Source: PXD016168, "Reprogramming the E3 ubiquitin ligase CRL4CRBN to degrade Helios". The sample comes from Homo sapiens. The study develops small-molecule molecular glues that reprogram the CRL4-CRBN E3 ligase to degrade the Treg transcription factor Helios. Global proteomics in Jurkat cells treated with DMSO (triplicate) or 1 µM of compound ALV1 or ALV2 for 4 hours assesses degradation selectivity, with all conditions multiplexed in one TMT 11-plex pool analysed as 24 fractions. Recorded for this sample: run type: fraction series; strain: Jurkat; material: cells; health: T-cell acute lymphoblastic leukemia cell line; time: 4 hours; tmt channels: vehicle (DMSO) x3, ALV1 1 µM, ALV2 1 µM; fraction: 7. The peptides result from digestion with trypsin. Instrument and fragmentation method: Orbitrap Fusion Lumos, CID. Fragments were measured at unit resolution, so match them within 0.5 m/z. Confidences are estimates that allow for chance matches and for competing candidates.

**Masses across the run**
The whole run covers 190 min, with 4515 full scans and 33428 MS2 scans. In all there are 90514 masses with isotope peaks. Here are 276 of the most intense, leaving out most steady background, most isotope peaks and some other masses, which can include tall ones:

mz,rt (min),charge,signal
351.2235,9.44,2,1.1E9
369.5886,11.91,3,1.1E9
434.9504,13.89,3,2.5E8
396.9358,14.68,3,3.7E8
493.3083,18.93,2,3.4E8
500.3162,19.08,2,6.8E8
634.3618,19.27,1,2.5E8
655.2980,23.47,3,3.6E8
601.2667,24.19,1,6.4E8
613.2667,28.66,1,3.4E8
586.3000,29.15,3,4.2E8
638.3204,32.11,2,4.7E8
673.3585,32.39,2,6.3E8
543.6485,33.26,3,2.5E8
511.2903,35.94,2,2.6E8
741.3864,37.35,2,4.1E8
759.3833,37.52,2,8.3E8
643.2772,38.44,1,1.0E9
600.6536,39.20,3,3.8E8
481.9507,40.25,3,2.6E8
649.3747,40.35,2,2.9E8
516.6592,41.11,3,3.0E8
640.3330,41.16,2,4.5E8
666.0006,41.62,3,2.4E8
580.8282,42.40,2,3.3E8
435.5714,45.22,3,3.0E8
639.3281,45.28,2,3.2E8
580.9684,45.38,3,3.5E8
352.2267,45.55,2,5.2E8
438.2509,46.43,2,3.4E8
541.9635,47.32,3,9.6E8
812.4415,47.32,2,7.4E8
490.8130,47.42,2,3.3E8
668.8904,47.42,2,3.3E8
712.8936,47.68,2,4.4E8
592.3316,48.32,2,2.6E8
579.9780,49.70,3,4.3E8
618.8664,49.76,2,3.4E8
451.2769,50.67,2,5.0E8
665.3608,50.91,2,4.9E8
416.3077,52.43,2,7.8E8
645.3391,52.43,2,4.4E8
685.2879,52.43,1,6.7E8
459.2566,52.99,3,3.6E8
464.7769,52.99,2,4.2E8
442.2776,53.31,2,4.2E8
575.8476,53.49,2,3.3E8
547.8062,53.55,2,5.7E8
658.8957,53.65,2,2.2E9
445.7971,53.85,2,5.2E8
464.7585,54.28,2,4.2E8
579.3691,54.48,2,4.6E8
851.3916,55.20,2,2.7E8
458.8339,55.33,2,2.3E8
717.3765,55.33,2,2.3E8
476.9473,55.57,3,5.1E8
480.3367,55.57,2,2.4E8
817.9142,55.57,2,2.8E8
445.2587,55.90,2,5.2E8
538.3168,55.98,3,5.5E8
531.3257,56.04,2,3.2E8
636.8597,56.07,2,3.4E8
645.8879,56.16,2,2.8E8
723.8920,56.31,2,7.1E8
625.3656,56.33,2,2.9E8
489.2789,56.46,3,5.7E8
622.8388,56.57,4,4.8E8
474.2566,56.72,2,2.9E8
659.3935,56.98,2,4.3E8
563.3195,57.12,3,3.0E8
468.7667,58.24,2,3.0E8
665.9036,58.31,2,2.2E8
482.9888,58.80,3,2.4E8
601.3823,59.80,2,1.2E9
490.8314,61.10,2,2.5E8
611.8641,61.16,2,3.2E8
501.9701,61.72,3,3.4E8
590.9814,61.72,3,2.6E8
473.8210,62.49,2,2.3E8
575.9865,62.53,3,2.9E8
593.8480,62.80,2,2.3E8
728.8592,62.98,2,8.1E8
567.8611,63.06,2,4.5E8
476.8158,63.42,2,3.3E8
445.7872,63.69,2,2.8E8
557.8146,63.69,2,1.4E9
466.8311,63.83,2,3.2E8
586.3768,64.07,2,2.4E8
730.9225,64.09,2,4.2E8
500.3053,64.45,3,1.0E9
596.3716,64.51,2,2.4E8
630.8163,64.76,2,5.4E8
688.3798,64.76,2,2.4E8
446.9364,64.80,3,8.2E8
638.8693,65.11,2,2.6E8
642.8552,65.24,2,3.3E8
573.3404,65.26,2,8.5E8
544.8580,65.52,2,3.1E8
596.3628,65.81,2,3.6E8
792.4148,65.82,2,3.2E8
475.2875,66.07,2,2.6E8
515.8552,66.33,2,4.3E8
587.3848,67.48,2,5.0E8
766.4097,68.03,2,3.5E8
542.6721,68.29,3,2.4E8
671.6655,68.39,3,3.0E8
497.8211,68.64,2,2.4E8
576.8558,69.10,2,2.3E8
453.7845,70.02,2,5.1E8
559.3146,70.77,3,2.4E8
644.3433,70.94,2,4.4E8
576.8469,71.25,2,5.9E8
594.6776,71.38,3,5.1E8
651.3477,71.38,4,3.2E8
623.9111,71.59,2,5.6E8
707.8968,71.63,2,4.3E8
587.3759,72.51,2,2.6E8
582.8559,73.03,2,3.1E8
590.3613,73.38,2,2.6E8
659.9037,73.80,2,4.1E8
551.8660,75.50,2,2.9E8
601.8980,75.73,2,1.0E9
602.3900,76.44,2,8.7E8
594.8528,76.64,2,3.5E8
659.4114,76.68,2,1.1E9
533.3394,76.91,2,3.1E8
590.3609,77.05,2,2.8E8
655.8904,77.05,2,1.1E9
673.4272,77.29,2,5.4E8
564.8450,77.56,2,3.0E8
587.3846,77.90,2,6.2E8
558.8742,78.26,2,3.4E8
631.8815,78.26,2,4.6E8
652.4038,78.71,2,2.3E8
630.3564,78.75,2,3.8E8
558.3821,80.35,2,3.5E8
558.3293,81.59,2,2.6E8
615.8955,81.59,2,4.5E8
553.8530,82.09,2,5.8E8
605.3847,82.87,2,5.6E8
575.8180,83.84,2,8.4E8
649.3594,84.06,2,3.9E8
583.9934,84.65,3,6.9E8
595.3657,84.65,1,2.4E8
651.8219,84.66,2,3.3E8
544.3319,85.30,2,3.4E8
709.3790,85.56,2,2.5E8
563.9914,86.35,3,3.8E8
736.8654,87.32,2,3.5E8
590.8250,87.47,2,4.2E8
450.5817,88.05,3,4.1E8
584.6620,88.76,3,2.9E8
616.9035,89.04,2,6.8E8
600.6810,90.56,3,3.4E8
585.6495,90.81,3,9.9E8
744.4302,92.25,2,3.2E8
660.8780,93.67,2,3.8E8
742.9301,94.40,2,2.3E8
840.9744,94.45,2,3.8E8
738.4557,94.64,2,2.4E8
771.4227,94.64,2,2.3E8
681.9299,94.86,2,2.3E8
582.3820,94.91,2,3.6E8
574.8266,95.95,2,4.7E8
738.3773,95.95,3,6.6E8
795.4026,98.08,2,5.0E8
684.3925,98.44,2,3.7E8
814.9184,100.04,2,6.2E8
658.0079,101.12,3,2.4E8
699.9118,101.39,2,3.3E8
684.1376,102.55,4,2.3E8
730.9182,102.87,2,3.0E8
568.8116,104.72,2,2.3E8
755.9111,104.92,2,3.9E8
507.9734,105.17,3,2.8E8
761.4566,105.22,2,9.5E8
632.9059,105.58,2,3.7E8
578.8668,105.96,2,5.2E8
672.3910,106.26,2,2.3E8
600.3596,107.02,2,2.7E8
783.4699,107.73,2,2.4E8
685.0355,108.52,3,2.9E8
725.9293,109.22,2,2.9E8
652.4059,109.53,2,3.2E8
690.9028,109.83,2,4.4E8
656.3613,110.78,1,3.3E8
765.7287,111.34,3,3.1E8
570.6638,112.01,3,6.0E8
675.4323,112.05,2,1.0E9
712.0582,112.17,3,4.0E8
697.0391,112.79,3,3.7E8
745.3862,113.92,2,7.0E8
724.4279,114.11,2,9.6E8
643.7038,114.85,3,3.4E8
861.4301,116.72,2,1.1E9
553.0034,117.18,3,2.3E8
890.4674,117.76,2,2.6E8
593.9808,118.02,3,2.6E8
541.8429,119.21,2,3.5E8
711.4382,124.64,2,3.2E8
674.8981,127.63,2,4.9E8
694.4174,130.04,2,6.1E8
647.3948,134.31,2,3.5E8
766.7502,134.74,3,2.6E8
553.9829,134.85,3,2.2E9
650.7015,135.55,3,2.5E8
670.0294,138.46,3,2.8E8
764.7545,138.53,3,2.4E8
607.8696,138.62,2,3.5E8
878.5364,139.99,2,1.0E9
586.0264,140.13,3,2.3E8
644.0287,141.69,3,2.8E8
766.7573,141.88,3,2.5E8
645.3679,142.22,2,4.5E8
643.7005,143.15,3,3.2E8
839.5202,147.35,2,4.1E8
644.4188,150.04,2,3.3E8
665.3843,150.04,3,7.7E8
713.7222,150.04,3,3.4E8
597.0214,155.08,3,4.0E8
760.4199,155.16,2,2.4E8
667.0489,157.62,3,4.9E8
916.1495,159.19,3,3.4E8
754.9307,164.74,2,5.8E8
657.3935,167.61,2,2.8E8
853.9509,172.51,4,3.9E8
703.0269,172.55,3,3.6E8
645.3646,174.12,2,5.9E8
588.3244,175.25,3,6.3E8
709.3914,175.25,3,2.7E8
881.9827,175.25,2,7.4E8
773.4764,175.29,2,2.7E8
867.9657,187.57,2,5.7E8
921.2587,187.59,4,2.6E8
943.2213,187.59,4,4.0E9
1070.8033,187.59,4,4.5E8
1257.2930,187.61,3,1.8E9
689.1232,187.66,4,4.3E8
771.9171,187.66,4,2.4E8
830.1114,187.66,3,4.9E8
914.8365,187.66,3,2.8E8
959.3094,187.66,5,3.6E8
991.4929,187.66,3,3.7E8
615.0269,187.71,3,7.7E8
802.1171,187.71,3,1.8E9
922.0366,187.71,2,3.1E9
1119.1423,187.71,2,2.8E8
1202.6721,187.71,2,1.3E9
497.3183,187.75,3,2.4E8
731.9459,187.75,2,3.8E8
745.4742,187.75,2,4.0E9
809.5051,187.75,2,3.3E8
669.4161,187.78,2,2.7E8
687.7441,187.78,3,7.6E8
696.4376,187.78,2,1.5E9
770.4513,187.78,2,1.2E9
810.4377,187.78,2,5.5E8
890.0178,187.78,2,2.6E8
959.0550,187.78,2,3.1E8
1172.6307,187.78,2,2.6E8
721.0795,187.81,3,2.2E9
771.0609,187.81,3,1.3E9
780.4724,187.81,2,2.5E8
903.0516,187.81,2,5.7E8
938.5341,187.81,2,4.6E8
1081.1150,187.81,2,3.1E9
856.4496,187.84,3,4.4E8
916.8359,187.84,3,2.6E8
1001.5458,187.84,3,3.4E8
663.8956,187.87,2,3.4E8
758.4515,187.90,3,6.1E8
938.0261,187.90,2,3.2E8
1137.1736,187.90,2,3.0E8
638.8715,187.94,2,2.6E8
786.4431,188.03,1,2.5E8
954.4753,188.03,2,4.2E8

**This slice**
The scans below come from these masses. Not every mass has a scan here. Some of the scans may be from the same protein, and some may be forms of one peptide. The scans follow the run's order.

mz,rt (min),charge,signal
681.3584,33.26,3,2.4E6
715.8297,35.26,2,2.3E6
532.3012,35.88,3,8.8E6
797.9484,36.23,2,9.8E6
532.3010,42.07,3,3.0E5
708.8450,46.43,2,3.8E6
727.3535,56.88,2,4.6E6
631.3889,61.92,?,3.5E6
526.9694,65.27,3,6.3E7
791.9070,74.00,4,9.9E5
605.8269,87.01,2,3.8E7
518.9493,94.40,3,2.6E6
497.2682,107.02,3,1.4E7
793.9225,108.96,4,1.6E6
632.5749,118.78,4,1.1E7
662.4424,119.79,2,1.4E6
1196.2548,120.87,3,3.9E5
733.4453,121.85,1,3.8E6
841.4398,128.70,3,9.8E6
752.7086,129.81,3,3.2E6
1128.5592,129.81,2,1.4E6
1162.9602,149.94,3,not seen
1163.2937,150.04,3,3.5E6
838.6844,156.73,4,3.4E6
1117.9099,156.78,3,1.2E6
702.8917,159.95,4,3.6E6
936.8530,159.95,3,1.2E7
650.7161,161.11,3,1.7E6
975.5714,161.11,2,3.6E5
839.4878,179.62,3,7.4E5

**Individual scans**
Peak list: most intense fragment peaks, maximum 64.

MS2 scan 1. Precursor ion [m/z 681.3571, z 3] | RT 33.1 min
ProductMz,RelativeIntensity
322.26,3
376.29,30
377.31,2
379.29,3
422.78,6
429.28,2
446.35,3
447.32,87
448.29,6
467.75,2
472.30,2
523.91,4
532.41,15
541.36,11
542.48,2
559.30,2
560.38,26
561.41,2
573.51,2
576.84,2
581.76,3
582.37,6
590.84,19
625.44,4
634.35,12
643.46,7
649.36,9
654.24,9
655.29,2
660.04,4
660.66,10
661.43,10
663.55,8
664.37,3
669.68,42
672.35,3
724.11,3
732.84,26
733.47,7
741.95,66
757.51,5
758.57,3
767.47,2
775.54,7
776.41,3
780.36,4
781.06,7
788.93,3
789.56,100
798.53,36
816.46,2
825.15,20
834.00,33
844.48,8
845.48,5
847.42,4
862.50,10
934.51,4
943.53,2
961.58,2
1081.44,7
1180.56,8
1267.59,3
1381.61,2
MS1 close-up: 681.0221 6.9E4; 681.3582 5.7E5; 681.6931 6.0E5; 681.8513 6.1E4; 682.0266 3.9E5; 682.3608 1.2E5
Peak identities: 376.29: y(1); 377.31: y(1) isotope; 429.28: y(2)-H2O; 447.32: y(2); 448.29: y(2) isotope; 467.75: b(7)++; 472.30: y(7)-H2O++; 532.41: b(8)-H2O++; 541.36: b(8)++; 560.38: y(3); 561.41: y(3) isotope; 581.76: b(9)-H2O++; 590.84: b(9)++; 625.44: b(10)-H2O++; 634.35: b(10)++; 643.46: y(4)-H2O; 661.43: y(4); 732.84: b(12)-H2O++; 733.47: b(5); 741.95: b(12)++; 757.51: y(5)-H2O; 758.57: y(5)-H2O isotope; 775.54: y(5); 776.41: y(5) isotope; 789.56: b(13)-H2O++; 798.53: b(13)++; 825.15: b(14)-H2O++; 834.00: b(14)++; 844.48: y(6)-H2O; 847.42: b(6); 862.50: y(6); 934.51: b(7); 961.58: y(7); 1081.44: b(8); 1180.56: b(9); 1267.59: b(10); 1381.61: b(11)
Peptide candidates:
1) (tmt)-TSSNNNSM(ox)VSNTLAK(tmt): 99%

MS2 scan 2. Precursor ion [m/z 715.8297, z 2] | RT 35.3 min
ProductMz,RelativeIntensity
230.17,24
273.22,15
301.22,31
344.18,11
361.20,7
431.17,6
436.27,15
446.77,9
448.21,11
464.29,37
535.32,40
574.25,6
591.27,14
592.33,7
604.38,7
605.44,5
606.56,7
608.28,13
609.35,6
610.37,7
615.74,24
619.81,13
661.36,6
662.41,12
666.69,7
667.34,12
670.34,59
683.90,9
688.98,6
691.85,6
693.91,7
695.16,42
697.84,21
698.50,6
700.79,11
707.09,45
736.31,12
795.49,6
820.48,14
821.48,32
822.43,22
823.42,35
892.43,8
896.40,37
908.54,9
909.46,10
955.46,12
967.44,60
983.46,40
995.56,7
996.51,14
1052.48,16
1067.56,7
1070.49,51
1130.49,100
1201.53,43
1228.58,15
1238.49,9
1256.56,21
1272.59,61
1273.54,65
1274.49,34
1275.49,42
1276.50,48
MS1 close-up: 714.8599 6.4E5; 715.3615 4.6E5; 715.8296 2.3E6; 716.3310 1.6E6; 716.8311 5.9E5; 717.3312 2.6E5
Peak identities: 273.22: a(1); 301.22: b(1); 344.18: y(2)-NH3; 361.20: y(2); 431.17: y(3)-NH3; 436.27: a(2); 448.21: y(3); 464.29: b(2); 535.32: b(3); 591.27: y(4)-NH3; 592.33: y(4)-NH3 isotope; 608.28: y(4); 609.35: y(4) isotope; 667.34: a(4); 707.09: prec-H2O++; 736.31: y(5); 795.49: a(5); 823.42: b(5); 896.40: y(6); 955.46: a(6); 967.44: y(7); 983.46: b(6); 1052.48: b(7)-H2O; 1070.49: b(7); 1130.49: y(8); 1228.58: a(8); 1238.49: b(8)-H2O; 1256.56: b(8)
Peptide candidates:
1) (tmt)-AYAC(cam)QC(cam)SWR: 99%

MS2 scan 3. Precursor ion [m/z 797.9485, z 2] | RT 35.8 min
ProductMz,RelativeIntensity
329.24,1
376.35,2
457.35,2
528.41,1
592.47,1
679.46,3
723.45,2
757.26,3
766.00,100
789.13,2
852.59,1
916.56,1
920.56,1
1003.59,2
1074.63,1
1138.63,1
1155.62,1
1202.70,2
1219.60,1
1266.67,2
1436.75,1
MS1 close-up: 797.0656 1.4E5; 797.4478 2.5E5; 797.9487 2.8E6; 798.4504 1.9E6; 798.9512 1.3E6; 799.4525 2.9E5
Peak identities: 329.24: b(1); 376.35: y(1); 457.35: b(2); 528.41: b(3); 592.47: y(3); 679.46: y(4); 916.56: b(6); 1003.59: b(7); 1202.70: b(9)-NH3
Peptide candidates:
1) (tmt)-VQAM(ox)QISSEK(tmt): 90%

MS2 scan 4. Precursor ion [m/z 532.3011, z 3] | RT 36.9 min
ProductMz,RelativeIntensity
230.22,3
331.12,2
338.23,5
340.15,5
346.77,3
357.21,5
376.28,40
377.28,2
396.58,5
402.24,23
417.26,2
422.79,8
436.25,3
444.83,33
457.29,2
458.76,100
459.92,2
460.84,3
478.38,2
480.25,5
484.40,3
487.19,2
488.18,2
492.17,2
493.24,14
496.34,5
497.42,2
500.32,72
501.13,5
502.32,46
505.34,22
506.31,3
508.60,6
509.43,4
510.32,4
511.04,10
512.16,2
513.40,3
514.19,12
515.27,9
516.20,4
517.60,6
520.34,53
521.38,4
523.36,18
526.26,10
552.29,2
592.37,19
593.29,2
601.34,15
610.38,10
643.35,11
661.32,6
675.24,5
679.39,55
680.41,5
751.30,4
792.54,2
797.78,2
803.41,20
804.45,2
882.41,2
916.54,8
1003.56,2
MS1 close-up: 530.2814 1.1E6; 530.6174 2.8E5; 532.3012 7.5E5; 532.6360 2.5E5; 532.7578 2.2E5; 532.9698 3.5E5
Same neutral mass as scan 3, in a different charge state. Recurring here: scan 3's b(2), b(6), b(7), y(1), y(3) and y(4).
Peak identities: 376.28: y(1); 377.28: y(1) isotope; 402.24: b(5)++; 457.29: b(2); 458.76: b(6)++; 460.84: y(6)++; 493.24: b(7)-H2O++; 500.32: a(3); 502.32: b(7)++; 505.34: y(2); 506.31: y(2) isotope; 510.32: b(3)-H2O; 592.37: y(3); 593.29: y(3) isotope; 601.34: b(9)-H2O++; 610.38: b(9)++; 679.39: y(4); 680.41: y(4) isotope; 792.54: y(5); 803.41: b(5); 804.45: b(5) isotope; 916.54: b(6); 1003.56: b(7)
Peptide candidates:
1) (tmt)-VQAM(ox)QISSEK(tmt): 99%

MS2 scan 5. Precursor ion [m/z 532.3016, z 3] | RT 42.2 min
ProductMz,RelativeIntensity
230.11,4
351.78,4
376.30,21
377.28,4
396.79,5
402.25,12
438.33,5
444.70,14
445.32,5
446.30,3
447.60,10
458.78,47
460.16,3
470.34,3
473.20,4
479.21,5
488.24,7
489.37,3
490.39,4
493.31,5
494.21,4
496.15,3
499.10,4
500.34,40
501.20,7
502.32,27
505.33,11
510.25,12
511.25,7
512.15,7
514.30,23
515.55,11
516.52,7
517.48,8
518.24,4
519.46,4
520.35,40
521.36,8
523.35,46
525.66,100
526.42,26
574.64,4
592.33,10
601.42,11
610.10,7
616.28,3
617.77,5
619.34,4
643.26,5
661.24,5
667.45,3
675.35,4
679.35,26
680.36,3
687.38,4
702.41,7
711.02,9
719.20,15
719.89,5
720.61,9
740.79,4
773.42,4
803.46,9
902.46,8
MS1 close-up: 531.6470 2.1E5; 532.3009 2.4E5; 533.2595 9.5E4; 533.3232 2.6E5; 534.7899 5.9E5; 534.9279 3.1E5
Same neutral mass as scan 3, in a different charge state, but 6 min later. Recurring here: scan 3's y(1), y(3) and y(4).
Peak identities: 376.30: y(1); 377.28: y(1) isotope; 396.79: y(5)++; 402.25: b(5)++; 458.78: b(6)++; 500.34: a(3); 502.32: b(7)++; 505.33: y(2); 510.25: b(3)-H2O; 592.33: y(3); 601.42: b(9)-H2O++; 675.35: b(4); 679.35: y(4); 680.36: y(4) isotope; 803.46: b(5)
Peptide candidates:
1) (tmt)-VQAM(ox)QISSEK(tmt): 99%

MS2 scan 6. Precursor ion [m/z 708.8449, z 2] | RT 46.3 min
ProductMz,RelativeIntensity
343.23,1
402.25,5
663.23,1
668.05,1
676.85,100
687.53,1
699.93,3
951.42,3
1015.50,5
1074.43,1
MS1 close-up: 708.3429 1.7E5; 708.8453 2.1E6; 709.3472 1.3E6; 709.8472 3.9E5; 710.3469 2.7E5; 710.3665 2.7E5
Peak identities: 343.23: b(1); 402.25: y(3); 699.93: prec-H2O++; 1015.50: b(6)
Peptide candidates:
1) (tmt)-IC(cam)SM(ox)YDNLR: 90%

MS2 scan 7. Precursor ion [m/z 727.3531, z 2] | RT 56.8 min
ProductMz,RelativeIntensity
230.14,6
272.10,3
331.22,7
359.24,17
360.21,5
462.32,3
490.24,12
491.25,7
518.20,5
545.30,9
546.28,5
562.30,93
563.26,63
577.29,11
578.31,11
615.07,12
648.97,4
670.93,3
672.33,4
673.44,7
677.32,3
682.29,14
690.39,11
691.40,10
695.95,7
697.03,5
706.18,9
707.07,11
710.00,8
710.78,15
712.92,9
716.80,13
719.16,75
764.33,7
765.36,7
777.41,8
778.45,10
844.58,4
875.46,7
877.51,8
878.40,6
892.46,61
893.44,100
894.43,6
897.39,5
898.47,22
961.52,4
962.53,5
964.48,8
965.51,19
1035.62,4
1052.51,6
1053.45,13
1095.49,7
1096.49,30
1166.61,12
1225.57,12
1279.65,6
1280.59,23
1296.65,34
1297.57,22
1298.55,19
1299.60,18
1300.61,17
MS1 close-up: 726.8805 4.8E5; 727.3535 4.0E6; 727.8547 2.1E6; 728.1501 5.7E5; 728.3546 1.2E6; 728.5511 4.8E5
Peak identities: 272.10: y(2)-NH3; 331.22: a(1); 359.24: b(1); 360.21: b(1) isotope; 462.32: a(2); 490.24: b(2); 545.30: y(4)-NH3; 562.30: y(4); 577.29: b(3); 672.33: b(4)-H2O; 677.32: y(5); 690.39: b(4); 764.33: y(6); 777.41: b(5); 875.46: b(6)-NH3; 877.51: y(7); 878.40: y(7) isotope; 892.46: b(6); 964.48: y(8); 1052.51: b(7); 1095.49: y(9); 1279.65: b(9)
Peptide candidates:
1) (tmt)-EMSLSDC(cam)LNR: 99%

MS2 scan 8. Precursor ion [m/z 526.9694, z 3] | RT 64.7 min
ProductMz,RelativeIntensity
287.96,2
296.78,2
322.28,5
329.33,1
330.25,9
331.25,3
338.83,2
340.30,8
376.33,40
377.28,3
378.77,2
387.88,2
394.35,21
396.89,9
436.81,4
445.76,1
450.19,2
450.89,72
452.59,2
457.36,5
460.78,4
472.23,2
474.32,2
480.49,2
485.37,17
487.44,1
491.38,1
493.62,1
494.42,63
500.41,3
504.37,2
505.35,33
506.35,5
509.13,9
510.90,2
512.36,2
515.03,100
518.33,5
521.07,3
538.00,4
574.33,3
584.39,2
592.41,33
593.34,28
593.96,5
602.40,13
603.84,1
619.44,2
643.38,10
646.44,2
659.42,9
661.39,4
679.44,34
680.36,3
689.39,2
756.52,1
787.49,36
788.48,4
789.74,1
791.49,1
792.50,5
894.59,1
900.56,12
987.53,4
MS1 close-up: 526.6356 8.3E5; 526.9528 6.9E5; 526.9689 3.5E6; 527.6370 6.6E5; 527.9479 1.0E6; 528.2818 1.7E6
Against scan 4, the neutral mass is about 16.00 Da lighter. The peaks in common include that scan's b(2), y(1), y(2), y(3), y(4), y(5) and y(6)++. Shifted by that mass, divided by the ion's charge: that scan's b(5) to 787.49, b(5)++ to 394.35, b(6) to 900.56, b(6)++ to 450.89, b(7) to 987.53.
Peak identities: 296.78: y(3)++; 330.25: b(4)++; 340.30: y(4)++; 376.33: y(1); 377.28: y(1) isotope; 394.35: b(5)++; 396.89: y(5)++; 450.89: b(6)++; 457.36: b(2); 460.78: y(6)++; 485.37: b(7)-H2O++; 494.42: b(7)++; 500.41: a(3); 505.35: y(2); 506.35: y(2) isotope; 538.00: b(8)++; 574.33: y(3)-H2O; 592.41: y(3); 602.40: b(9)++; 659.42: b(4); 661.39: y(4)-H2O; 679.44: y(4); 680.36: y(4) isotope; 787.49: b(5); 788.48: b(5) isotope; 792.50: y(5); 900.56: b(6); 987.53: b(7)
Peptide candidates:
1) (tmt)-VQAMQISSEK(tmt): 99%

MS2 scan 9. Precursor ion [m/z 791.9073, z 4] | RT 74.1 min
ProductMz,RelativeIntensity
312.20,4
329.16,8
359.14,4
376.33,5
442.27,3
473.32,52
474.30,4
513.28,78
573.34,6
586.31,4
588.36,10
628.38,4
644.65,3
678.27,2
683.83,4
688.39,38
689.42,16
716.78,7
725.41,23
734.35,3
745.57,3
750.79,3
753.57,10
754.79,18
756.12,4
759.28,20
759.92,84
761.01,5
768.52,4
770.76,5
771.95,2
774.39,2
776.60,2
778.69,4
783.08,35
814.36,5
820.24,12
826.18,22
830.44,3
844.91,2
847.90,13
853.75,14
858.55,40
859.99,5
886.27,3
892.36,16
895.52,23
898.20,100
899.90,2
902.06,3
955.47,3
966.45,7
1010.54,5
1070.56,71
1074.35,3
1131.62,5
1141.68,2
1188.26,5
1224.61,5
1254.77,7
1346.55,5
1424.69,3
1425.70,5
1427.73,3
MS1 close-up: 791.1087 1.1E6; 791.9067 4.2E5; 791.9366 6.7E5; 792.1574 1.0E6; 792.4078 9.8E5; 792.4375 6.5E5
Peak identities: 376.33: y(1); 473.32: y(2); 474.30: y(2) isotope; 588.36: y(3); 683.83: b(8)++; 725.41: b(9)-H2O++; 783.08: y(12)-H2O++ or b(10)-H2O++; 820.24: b(11)++ or b(18)-H2O+++; 826.18: b(18)+++; 898.20: b(20)+++; 899.90: y(14)++; 902.06: b(12)++; 966.45: b(13)++; 1131.62: b(16)++; 1188.26: b(17)++; 1346.55: b(20)++
Peptide candidates:
1) (tmt)-K(tmt)PLHADMDTN(deam)GYETDNLTTDPK(tmt): 90%

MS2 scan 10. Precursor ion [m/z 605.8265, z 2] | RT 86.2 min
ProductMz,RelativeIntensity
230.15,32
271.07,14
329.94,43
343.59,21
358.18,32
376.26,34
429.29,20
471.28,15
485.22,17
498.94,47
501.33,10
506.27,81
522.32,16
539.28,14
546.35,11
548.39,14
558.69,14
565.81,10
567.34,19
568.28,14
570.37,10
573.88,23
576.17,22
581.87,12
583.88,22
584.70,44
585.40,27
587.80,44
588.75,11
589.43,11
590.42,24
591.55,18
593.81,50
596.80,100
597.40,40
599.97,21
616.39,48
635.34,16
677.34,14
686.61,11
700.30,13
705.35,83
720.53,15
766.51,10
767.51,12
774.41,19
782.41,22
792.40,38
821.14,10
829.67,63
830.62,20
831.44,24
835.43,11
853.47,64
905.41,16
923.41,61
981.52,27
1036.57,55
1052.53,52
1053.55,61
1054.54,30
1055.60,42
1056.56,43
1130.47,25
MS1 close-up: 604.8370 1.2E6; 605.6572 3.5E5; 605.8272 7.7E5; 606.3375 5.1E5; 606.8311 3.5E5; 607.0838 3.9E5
Peak identities: 358.18: b(1); 429.29: b(2); 506.27: y(4); 548.39: a(3); 596.80: prec-H2O++; 635.34: y(5); 677.34: a(4); 705.35: b(4); 774.41: b(5)-H2O; 782.41: y(6); 792.40: b(5); 835.43: y(7)-H2O; 853.47: y(7); 905.41: b(6)-H2O; 923.41: b(6); 1036.57: b(7)
Peptide candidates:
1) (tmt)-QAFESMLR: 99%

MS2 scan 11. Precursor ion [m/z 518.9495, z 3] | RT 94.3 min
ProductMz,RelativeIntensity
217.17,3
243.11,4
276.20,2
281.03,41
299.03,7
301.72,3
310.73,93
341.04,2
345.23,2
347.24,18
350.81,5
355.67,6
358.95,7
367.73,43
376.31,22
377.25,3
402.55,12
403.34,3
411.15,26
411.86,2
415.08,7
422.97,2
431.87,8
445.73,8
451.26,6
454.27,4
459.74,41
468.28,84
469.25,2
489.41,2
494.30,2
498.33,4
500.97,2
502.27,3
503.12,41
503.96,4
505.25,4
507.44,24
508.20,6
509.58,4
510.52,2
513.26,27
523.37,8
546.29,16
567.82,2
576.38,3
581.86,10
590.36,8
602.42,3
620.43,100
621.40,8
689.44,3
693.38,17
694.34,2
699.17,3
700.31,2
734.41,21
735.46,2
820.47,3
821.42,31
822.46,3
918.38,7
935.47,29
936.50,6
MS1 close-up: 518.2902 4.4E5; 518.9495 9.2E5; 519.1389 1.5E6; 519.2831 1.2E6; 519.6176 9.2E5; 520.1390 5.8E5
Peak identities: 310.73: y(3)++; 345.23: b(1); 347.24: b(4)++; 367.73: y(4)++; 376.31: y(1); 377.25: y(1) isotope; 411.15: b(5)++; 431.87: y(5)++; 468.28: b(6)++; 513.26: prec-H2O+++; 523.37: y(2); 546.29: b(3); 590.36: b(8)++; 602.42: y(3)-H2O; 620.43: y(3); 621.40: y(3) isotope; 693.38: b(4); 694.34: b(4) isotope; 734.41: y(4); 735.46: y(4) isotope; 821.42: b(5); 822.46: b(5) isotope; 935.47: b(6); 936.50: b(6) isotope
Peptide candidates:
1) (tmt)-DSNFQNPFK(tmt): 99%

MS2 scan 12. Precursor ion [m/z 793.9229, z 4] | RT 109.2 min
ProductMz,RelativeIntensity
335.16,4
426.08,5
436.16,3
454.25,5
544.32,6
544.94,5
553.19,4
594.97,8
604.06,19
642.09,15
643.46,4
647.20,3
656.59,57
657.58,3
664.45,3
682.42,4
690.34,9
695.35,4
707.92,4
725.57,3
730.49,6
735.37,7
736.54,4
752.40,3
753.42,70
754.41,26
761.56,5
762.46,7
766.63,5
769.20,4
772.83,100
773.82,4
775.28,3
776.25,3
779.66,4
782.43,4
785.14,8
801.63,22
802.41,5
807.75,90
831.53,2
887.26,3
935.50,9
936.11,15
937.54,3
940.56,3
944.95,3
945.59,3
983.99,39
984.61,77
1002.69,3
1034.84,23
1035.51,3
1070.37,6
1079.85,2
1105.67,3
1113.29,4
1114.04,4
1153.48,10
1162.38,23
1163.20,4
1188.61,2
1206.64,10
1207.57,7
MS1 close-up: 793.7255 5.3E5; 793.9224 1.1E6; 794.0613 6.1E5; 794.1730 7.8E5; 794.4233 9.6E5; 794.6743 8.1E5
Peak identities: 604.06: b(10)++; 642.09: y(12)++; 643.46: y(5); 656.59: y(18)+++; 664.45: b(4)-H2O; 682.42: b(4); 690.34: y(19)+++; 735.37: b(5)-H2O; 736.54: b(5)-H2O isotope; 753.42: b(5); 754.41: b(5) isotope; 762.46: y(6)-H2O; 801.63: y(23)-H2O+++; 807.75: y(23)+++; 935.50: y(17)++; 983.99: y(18)++; 1105.67: b(9); 1153.48: y(22)-H2O++ or y(22)-NH3++; 1162.38: y(22)++; 1206.64: b(10); 1207.57: b(10) isotope
Peptide candidates:
1) (tmt)-AFFSAPPSATPPPQQHPPGPGPHLQNLR: 90%

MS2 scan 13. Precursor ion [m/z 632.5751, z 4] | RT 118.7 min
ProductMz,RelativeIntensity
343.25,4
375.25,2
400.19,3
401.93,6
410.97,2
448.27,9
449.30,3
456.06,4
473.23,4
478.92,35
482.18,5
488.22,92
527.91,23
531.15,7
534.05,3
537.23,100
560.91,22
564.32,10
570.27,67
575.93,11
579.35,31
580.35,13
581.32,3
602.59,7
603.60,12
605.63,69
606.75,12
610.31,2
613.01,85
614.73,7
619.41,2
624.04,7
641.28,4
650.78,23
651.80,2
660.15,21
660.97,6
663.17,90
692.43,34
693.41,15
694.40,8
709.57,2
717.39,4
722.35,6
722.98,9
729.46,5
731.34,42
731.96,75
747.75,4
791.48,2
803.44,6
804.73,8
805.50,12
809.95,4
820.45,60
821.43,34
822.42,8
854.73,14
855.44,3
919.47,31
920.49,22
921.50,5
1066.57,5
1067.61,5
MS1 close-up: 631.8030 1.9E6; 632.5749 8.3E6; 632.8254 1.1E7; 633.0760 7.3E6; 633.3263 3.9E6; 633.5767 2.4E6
Peak identities: 343.25: b(1); 448.27: y(3); 449.30: y(3) isotope; 478.92: y(11)+++; 488.22: b(11)+++; 537.23: b(12)+++; 570.27: b(13)+++; 579.35: y(4); 580.35: y(4) isotope; 602.59: y(9)++; 605.63: b(9)++; 613.01: b(14)+++; 650.78: b(15)+++ or y(10)-H2O++; 660.15: y(10)++; 663.17: b(10)++; 692.43: y(5); 693.41: y(5) isotope; 717.39: y(11)++; 731.34: b(11)++; 803.44: y(6)-NH3; 804.73: b(12)++; 820.45: y(6); 821.43: y(6) isotope; 854.73: b(13)++; 919.47: y(7); 920.49: y(7) isotope; 1066.57: y(8)
Peptide candidates:
1) (tmt)-LPGQERPSDDHFVQIMC(cam)IR: 99%

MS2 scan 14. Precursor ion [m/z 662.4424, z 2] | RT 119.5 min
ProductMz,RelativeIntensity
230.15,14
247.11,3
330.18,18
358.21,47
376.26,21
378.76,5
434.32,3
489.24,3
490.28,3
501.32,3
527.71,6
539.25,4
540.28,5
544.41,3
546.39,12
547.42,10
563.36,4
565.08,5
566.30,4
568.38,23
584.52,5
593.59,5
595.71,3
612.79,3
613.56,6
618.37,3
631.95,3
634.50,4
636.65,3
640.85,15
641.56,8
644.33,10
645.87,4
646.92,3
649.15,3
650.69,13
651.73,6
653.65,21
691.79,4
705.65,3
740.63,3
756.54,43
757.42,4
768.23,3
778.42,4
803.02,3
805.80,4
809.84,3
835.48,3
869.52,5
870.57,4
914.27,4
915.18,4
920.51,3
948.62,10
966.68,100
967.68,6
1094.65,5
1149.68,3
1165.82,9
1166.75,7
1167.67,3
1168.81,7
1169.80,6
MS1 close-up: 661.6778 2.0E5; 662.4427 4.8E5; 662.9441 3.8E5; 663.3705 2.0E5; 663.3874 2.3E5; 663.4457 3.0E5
Peak identities: 330.18: a(1) or y(4)++; 358.21: b(1); 376.26: y(1); 378.76: y(5)++; 489.24: y(2); 540.28: a(3); 546.39: y(3); 568.38: b(3); 653.65: prec-H2O++; 756.54: y(5); 757.42: y(5) isotope; 778.42: b(5); 835.48: b(6); 869.52: y(6); 948.62: b(7); 966.68: y(7); 967.68: y(7) isotope
Peptide candidates:
1) (tmt)-QPLPLGLK(tmt): 85%
2) (tmt)-QPLPLGIK(tmt): 15%
Mass alone cannot separate the I and L versions.

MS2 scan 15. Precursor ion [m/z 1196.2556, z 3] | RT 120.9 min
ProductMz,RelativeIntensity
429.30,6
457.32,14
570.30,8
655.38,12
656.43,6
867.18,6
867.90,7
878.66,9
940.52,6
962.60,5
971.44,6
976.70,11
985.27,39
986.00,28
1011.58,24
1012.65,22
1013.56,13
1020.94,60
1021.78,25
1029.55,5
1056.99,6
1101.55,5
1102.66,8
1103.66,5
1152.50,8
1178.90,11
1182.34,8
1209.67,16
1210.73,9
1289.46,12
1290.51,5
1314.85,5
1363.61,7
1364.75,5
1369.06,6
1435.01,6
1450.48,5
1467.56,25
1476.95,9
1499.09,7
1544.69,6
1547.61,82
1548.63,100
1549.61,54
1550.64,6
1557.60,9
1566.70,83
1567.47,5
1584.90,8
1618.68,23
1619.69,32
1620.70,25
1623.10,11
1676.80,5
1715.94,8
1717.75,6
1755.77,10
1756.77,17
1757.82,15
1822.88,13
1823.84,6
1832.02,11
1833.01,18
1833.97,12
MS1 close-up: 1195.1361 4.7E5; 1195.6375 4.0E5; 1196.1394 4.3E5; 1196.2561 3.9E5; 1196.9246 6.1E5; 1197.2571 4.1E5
Peak identities: 429.30: a(2); 457.32: b(2); 655.38: b(4); 656.43: b(4) isotope; 867.18: b(16)++; 878.66: y(16)++; 940.52: b(7); 985.27: b(18)++; 1011.58: b(8); 1020.94: y(19)++ or b(19)++; 1102.66: y(10); 1103.66: y(10) isotope; 1209.67: b(10); 1210.73: b(10) isotope; 1450.48: y(13); 1476.95: b(13); 1547.61: y(14); 1618.68: y(15); 1619.69: b(30)++; 1715.94: b(16)-NH3; 1755.77: y(16); 1832.02: b(17)
Peptide candidates:
1) (tmt)-NLPTPTSAPTPGLAQGVHAPSTC(cam)SYMEATASSR: 90%

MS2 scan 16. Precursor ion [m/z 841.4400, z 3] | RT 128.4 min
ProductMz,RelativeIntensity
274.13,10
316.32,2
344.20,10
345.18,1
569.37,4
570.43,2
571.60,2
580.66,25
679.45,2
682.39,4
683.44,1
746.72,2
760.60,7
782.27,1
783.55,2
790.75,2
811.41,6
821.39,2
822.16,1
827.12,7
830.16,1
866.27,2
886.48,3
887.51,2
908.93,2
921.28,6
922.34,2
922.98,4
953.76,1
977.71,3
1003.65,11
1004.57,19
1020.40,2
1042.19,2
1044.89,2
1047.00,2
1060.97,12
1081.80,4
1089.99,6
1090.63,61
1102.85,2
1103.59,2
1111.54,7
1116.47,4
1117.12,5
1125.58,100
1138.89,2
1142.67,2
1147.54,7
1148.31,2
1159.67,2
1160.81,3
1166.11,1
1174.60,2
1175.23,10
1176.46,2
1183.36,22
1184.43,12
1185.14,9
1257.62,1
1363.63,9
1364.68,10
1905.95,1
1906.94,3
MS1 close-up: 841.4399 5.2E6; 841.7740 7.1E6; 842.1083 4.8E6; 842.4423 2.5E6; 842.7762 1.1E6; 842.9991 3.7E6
Peak identities: 274.13: y(2); 316.32: a(1); 344.20: b(1); 569.37: b(3); 570.43: b(3) isotope; 580.66: y(9)++ or y(14)+++; 682.39: b(4); 683.44: b(4) isotope; 760.60: b(11)++; 783.55: b(5); 921.28: y(15)++; 977.71: y(16)++; 1003.65: y(8); 1060.97: b(16)++; 1089.99: y(18)++; 1159.67: y(9); 1363.63: b(10)
Peptide candidates:
1) (tmt)-NPQITC(cam)TGFDRPNLYLEVR: 99%

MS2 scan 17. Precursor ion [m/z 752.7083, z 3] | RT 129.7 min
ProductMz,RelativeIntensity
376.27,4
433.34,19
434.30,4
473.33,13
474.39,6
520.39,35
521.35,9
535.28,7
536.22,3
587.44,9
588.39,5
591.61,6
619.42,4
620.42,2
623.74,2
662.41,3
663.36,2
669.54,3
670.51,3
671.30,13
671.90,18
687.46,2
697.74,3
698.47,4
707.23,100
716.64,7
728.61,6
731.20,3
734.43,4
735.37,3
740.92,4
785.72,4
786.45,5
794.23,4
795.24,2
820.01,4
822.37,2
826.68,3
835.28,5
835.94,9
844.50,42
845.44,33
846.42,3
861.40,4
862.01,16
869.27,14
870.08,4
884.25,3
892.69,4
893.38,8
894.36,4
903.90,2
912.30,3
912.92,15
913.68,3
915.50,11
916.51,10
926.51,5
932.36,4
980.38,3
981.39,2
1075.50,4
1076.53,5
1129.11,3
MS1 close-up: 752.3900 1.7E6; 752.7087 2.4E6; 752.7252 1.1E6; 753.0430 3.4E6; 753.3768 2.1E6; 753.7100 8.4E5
Peak identities: 376.27: y(1); 433.34: y(2); 434.30: y(2) isotope; 520.39: y(3); 521.35: y(3) isotope; 535.28: b(4); 536.22: b(4) isotope; 619.42: y(4); 671.30: y(10)++; 707.23: y(11)++; 734.43: y(5); 844.50: b(7); 869.27: b(15)++; 915.50: b(8); 1075.50: b(9)
Peptide candidates:
1) IEYEPLVAC(cam)SSC(cam)LDVSGK(tmt): 99%

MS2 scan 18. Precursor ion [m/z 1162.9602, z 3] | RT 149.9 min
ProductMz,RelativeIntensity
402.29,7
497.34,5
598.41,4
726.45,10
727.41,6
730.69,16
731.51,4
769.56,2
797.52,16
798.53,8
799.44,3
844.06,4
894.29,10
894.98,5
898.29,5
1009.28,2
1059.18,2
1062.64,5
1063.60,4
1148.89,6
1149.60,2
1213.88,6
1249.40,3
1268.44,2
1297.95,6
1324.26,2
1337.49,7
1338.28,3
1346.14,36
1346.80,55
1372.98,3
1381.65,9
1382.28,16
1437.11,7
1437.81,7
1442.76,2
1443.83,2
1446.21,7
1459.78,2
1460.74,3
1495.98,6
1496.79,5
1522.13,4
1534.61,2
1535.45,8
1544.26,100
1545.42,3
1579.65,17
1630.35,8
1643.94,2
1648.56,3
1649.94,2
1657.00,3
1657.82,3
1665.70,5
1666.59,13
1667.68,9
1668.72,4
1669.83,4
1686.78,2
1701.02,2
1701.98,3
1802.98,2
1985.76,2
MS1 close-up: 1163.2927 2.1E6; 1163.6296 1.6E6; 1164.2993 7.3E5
Peak identities: 402.29: b(2); 497.34: y(5); 598.41: b(4); 726.45: b(5); 730.69: y(14)++; 769.56: a(6); 797.52: b(6); 894.29: y(17)++; 1062.64: b(9); 1063.60: b(9) isotope; 1346.14: y(26)++; 1381.65: y(27)++; 1459.78: y(14); 1495.98: b(27)++; 1544.26: b(28)++; 1657.00: b(31)++; 1701.02: b(15)
Peptide candidates:
1) (tmt)-TAPVQAPPAPVIVTETPEPAMTSGVYRPPGAR: 90%

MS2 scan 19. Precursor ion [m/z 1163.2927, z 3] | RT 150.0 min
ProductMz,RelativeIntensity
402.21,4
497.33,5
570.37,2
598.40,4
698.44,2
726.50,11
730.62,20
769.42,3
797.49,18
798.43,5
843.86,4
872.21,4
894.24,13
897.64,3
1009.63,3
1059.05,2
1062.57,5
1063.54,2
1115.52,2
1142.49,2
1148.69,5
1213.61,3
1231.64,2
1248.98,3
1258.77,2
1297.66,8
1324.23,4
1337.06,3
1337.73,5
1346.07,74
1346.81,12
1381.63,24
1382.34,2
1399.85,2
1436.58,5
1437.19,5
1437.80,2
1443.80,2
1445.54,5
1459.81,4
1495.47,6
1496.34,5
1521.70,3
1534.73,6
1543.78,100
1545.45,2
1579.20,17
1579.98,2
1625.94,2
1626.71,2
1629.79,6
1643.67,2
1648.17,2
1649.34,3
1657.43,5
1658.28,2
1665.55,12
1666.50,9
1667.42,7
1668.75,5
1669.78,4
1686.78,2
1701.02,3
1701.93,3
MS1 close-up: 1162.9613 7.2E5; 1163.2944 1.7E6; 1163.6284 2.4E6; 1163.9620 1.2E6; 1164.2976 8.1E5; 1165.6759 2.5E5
Peak identities: nothing assigned
Peptide candidates: none found

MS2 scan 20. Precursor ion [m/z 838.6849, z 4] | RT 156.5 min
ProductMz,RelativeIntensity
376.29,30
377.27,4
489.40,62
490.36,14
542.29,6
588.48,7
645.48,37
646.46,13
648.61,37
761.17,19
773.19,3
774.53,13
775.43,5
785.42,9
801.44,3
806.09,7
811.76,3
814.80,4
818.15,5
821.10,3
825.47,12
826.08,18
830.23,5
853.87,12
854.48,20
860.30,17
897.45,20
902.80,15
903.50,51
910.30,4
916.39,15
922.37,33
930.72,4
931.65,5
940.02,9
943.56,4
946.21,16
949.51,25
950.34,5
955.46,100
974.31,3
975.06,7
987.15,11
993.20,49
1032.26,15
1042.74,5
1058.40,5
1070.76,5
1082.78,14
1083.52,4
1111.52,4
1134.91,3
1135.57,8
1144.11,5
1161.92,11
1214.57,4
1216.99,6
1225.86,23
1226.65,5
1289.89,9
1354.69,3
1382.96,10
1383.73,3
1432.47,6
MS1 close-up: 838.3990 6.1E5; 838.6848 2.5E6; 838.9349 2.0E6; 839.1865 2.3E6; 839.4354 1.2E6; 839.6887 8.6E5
Peak identities: 376.29: y(1); 377.27: y(1) isotope; 489.40: y(2); 490.36: y(2) isotope; 542.29: b(7)++; 588.48: y(3); 645.48: y(4); 646.46: y(4) isotope; 648.61: b(9)++; 761.17: b(11)++; 774.53: y(5); 775.43: y(5) isotope; 825.47: b(12)++; 853.87: b(13)++; 902.80: b(14)++; 916.39: y(16)++; 1032.26: b(17)++; 1082.78: b(18)++; 1083.52: b(7); 1161.92: b(20)++; 1225.86: b(21)++; 1289.89: b(22)++ or y(10); 1382.96: b(24)++; 1432.47: b(25)++
Peptide candidates:
1) (tmt)-VLEFDHLPDPQEGPGSDTGTQQEGVLK(tmt): 99%

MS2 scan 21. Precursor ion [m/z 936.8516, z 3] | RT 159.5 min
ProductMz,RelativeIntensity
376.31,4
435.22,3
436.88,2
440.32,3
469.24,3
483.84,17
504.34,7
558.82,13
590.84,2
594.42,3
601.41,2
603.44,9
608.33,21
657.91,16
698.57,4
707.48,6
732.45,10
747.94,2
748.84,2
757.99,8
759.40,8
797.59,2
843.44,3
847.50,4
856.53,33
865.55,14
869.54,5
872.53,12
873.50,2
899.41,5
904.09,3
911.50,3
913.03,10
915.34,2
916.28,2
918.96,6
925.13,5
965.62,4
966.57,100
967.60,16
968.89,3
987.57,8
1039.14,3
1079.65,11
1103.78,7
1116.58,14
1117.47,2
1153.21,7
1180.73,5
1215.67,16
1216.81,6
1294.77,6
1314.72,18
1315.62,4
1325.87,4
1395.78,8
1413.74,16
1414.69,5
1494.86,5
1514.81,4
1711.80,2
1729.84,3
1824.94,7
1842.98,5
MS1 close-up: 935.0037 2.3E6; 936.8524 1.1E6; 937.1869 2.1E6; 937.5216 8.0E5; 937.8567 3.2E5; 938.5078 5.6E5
Peak identities: 376.31: y(1); 435.22: y(5)++; 483.84: y(6)++; 504.34: y(2); 558.82: b(8)++; 590.84: y(8)++; 601.41: b(3); 603.44: y(3); 608.33: y(14)+++ or b(9)++; 657.91: b(10)++; 707.48: b(11)++; 732.45: y(4); 747.94: y(11)++; 757.99: b(12)++; 759.40: b(5); 797.59: y(12)++; 856.53: b(14)-H2O++; 865.55: b(14)++; 869.54: y(5); 872.53: b(6); 873.50: b(6) isotope; 911.50: y(14)++; 913.03: b(15)-H2O++; 966.57: y(6); 967.60: y(6) isotope; 987.57: b(7); 1039.14: b(17)++; 1079.65: y(7); 1103.78: b(18)++; 1116.58: b(8); 1117.47: b(8) isotope; 1153.21: b(19)++; 1180.73: y(8); 1215.67: b(9); 1216.81: b(9) isotope; 1294.77: y(9); 1314.72: b(10); 1315.62: b(10) isotope; 1395.78: y(10); 1413.74: b(11); 1414.69: b(11) isotope; 1494.86: y(11); 1514.81: b(12); 1729.84: b(14); 1842.98: b(15)
Peptide candidates:
1) (tmt)-IEESAIDEVVVTNTIPHEVQK(tmt): 99%

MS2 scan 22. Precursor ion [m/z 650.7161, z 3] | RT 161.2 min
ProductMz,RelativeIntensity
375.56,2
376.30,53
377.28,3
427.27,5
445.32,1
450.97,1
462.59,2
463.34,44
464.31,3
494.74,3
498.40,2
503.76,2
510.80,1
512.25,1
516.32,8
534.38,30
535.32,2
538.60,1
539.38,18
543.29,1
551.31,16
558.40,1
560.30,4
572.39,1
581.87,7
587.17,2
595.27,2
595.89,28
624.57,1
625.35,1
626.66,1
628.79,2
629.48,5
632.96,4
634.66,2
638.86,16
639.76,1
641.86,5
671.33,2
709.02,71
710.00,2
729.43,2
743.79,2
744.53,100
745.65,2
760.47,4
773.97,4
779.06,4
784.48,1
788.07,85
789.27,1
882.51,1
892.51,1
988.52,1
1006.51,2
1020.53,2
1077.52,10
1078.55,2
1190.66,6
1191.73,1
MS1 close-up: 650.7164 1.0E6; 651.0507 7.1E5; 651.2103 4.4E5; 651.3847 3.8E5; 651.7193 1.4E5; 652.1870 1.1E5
Peak identities: 376.30: y(1); 377.28: y(1) isotope; 463.34: y(2); 464.31: y(2) isotope; 516.32: y(3)-H2O; 534.38: y(3); 535.32: y(3) isotope; 539.38: b(7)++; 595.89: b(8)++; 629.48: y(4)-H2O; 709.02: b(10)++; 744.53: b(11)++; 760.47: y(5); 779.06: b(12)-H2O++; 788.07: b(12)++; 1077.52: b(7); 1078.55: b(7) isotope; 1190.66: b(8); 1191.73: b(8) isotope
Peptide candidates:
1) (tmt)-QLEEYQGILLASK(tmt): 99%

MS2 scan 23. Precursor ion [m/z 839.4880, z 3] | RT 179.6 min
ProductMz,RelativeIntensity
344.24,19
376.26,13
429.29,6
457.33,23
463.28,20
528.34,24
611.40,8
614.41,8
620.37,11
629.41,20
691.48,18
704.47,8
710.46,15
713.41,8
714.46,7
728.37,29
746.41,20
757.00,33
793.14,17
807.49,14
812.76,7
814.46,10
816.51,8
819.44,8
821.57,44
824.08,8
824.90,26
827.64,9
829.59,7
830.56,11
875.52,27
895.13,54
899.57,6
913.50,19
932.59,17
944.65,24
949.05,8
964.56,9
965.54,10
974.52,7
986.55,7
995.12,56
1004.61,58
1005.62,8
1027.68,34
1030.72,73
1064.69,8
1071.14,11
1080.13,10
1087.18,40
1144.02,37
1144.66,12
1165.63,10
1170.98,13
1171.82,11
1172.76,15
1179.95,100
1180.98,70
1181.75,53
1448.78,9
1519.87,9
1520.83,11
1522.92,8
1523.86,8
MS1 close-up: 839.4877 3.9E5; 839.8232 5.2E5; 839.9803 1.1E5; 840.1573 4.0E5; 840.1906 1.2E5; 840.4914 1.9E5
Peak identities: 344.24: b(1); 376.26: y(1); 429.29: a(2); 457.33: b(2); 463.28: y(2); 528.34: b(3); 611.40: b(4)-H2O; 629.41: b(4); 691.48: y(4); 710.46: b(5)-H2O; 728.37: b(5); 757.00: b(12)++; 793.14: y(12)++; 821.57: y(13)++; 875.52: b(6); 895.13: y(14)++; 913.50: b(15)++; 932.59: b(7); 944.65: y(15)++; 995.12: y(16)++; 1004.61: y(7); 1005.62: y(7) isotope; 1027.68: b(17)++; 1030.72: y(17)++; 1071.14: b(18)++; 1087.18: y(18)++
Peptide candidates:
1) (tmt)-NLATVFGPTLLRPSEVESK(tmt): 99%

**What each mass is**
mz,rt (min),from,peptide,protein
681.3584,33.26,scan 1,(tmt)-TSSNNNSM(ox)VSNTLAK(tmt),NBN
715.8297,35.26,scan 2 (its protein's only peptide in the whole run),(tmt)-AYAC(cam)QC(cam)SWR,CFAP418 (rests on one peptide)
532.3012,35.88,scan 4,(tmt)-VQAM(ox)QISSEK(tmt),CDV3
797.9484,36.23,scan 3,(tmt)-VQAM(ox)QISSEK(tmt),CDV3
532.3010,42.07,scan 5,(tmt)-VQAM(ox)QISSEK(tmt),CDV3
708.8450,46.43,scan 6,(tmt)-IC(cam)SM(ox)YDNLR,PATL1
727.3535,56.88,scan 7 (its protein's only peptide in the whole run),(tmt)-EMSLSDC(cam)LNR,CENPI (rests on one peptide)
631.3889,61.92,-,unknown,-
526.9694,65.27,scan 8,(tmt)-VQAMQISSEK(tmt),CDV3
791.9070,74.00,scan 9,(tmt)-K(tmt)PLHADMDTN(deam)GYETDNLTTDPK(tmt),MIER1
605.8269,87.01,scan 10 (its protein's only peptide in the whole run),(tmt)-QAFESMLR,LZTR1 (rests on one peptide)
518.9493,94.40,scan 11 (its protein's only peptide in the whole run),(tmt)-DSNFQNPFK(tmt),CCDC134 (rests on one peptide)
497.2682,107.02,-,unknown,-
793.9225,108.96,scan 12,(tmt)-AFFSAPPSATPPPQQHPPGPGPHLQNLR,PATL1
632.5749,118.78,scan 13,(tmt)-LPGQERPSDDHFVQIMC(cam)IR,PATL1
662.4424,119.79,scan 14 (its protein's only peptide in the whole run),(tmt)-QPLPLGLK(tmt),RPP30 (or a close relative) (rests on one peptide)
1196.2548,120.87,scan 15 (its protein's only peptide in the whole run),(tmt)-NLPTPTSAPTPGLAQGVHAPSTC(cam)SYMEATASSR,WDR62 (rests on one peptide)
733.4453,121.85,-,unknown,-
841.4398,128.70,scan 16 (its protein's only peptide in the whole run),(tmt)-NPQITC(cam)TGFDRPNLYLEVR,WRN (rests on one peptide)
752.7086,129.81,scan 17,IEYEPLVAC(cam)SSC(cam)LDVSGK(tmt),NBN
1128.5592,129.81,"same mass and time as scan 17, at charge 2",IEYEPLVAC(cam)SSC(cam)LDVSGK(tmt),NBN
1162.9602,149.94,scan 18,(tmt)-TAPVQAPPAPVIVTETPEPAMTSGVYRPPGAR,CDV3
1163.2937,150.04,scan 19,unknown,-
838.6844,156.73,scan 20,(tmt)-VLEFDHLPDPQEGPGSDTGTQQEGVLK(tmt),SSH2
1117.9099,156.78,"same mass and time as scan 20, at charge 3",(tmt)-VLEFDHLPDPQEGPGSDTGTQQEGVLK(tmt),SSH2
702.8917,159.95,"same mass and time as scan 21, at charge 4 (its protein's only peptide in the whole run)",(tmt)-IEESAIDEVVVTNTIPHEVQK(tmt),PRPSAP2 (rests on one peptide)
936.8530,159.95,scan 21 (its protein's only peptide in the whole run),(tmt)-IEESAIDEVVVTNTIPHEVQK(tmt),PRPSAP2 (rests on one peptide)
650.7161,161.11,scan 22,(tmt)-QLEEYQGILLASK(tmt),SSH2
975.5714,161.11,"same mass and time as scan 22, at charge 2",(tmt)-QLEEYQGILLASK(tmt),SSH2
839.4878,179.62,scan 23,(tmt)-NLATVFGPTLLRPSEVESK(tmt),ABR

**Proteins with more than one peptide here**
- Scans 1 and 17: 2 peptides of Nibrin (NBN, O60934). These scans cover residues 108-125 and 409-423 of its 754 residues.
- Scans 3, 4, 5, 8 and 18: 2 peptides of Protein CDV3 homolog (CDV3, Q9UKY7). These scans cover residues 100-109 and 144-175 of its 258 residues.
- Scans 6, 12 and 13: 3 peptides of Protein PAT1 homolog 1 (PATL1, Q86TB9). These scans cover residues 317-344, 562-570 and 573-591 of its 770 residues.
- Scans 20 and 22: 2 peptides of Protein phosphatase Slingshot homolog 2 (SSH2, Q76I76). These scans cover residues 438-450 and 959-985 of its 1423 residues.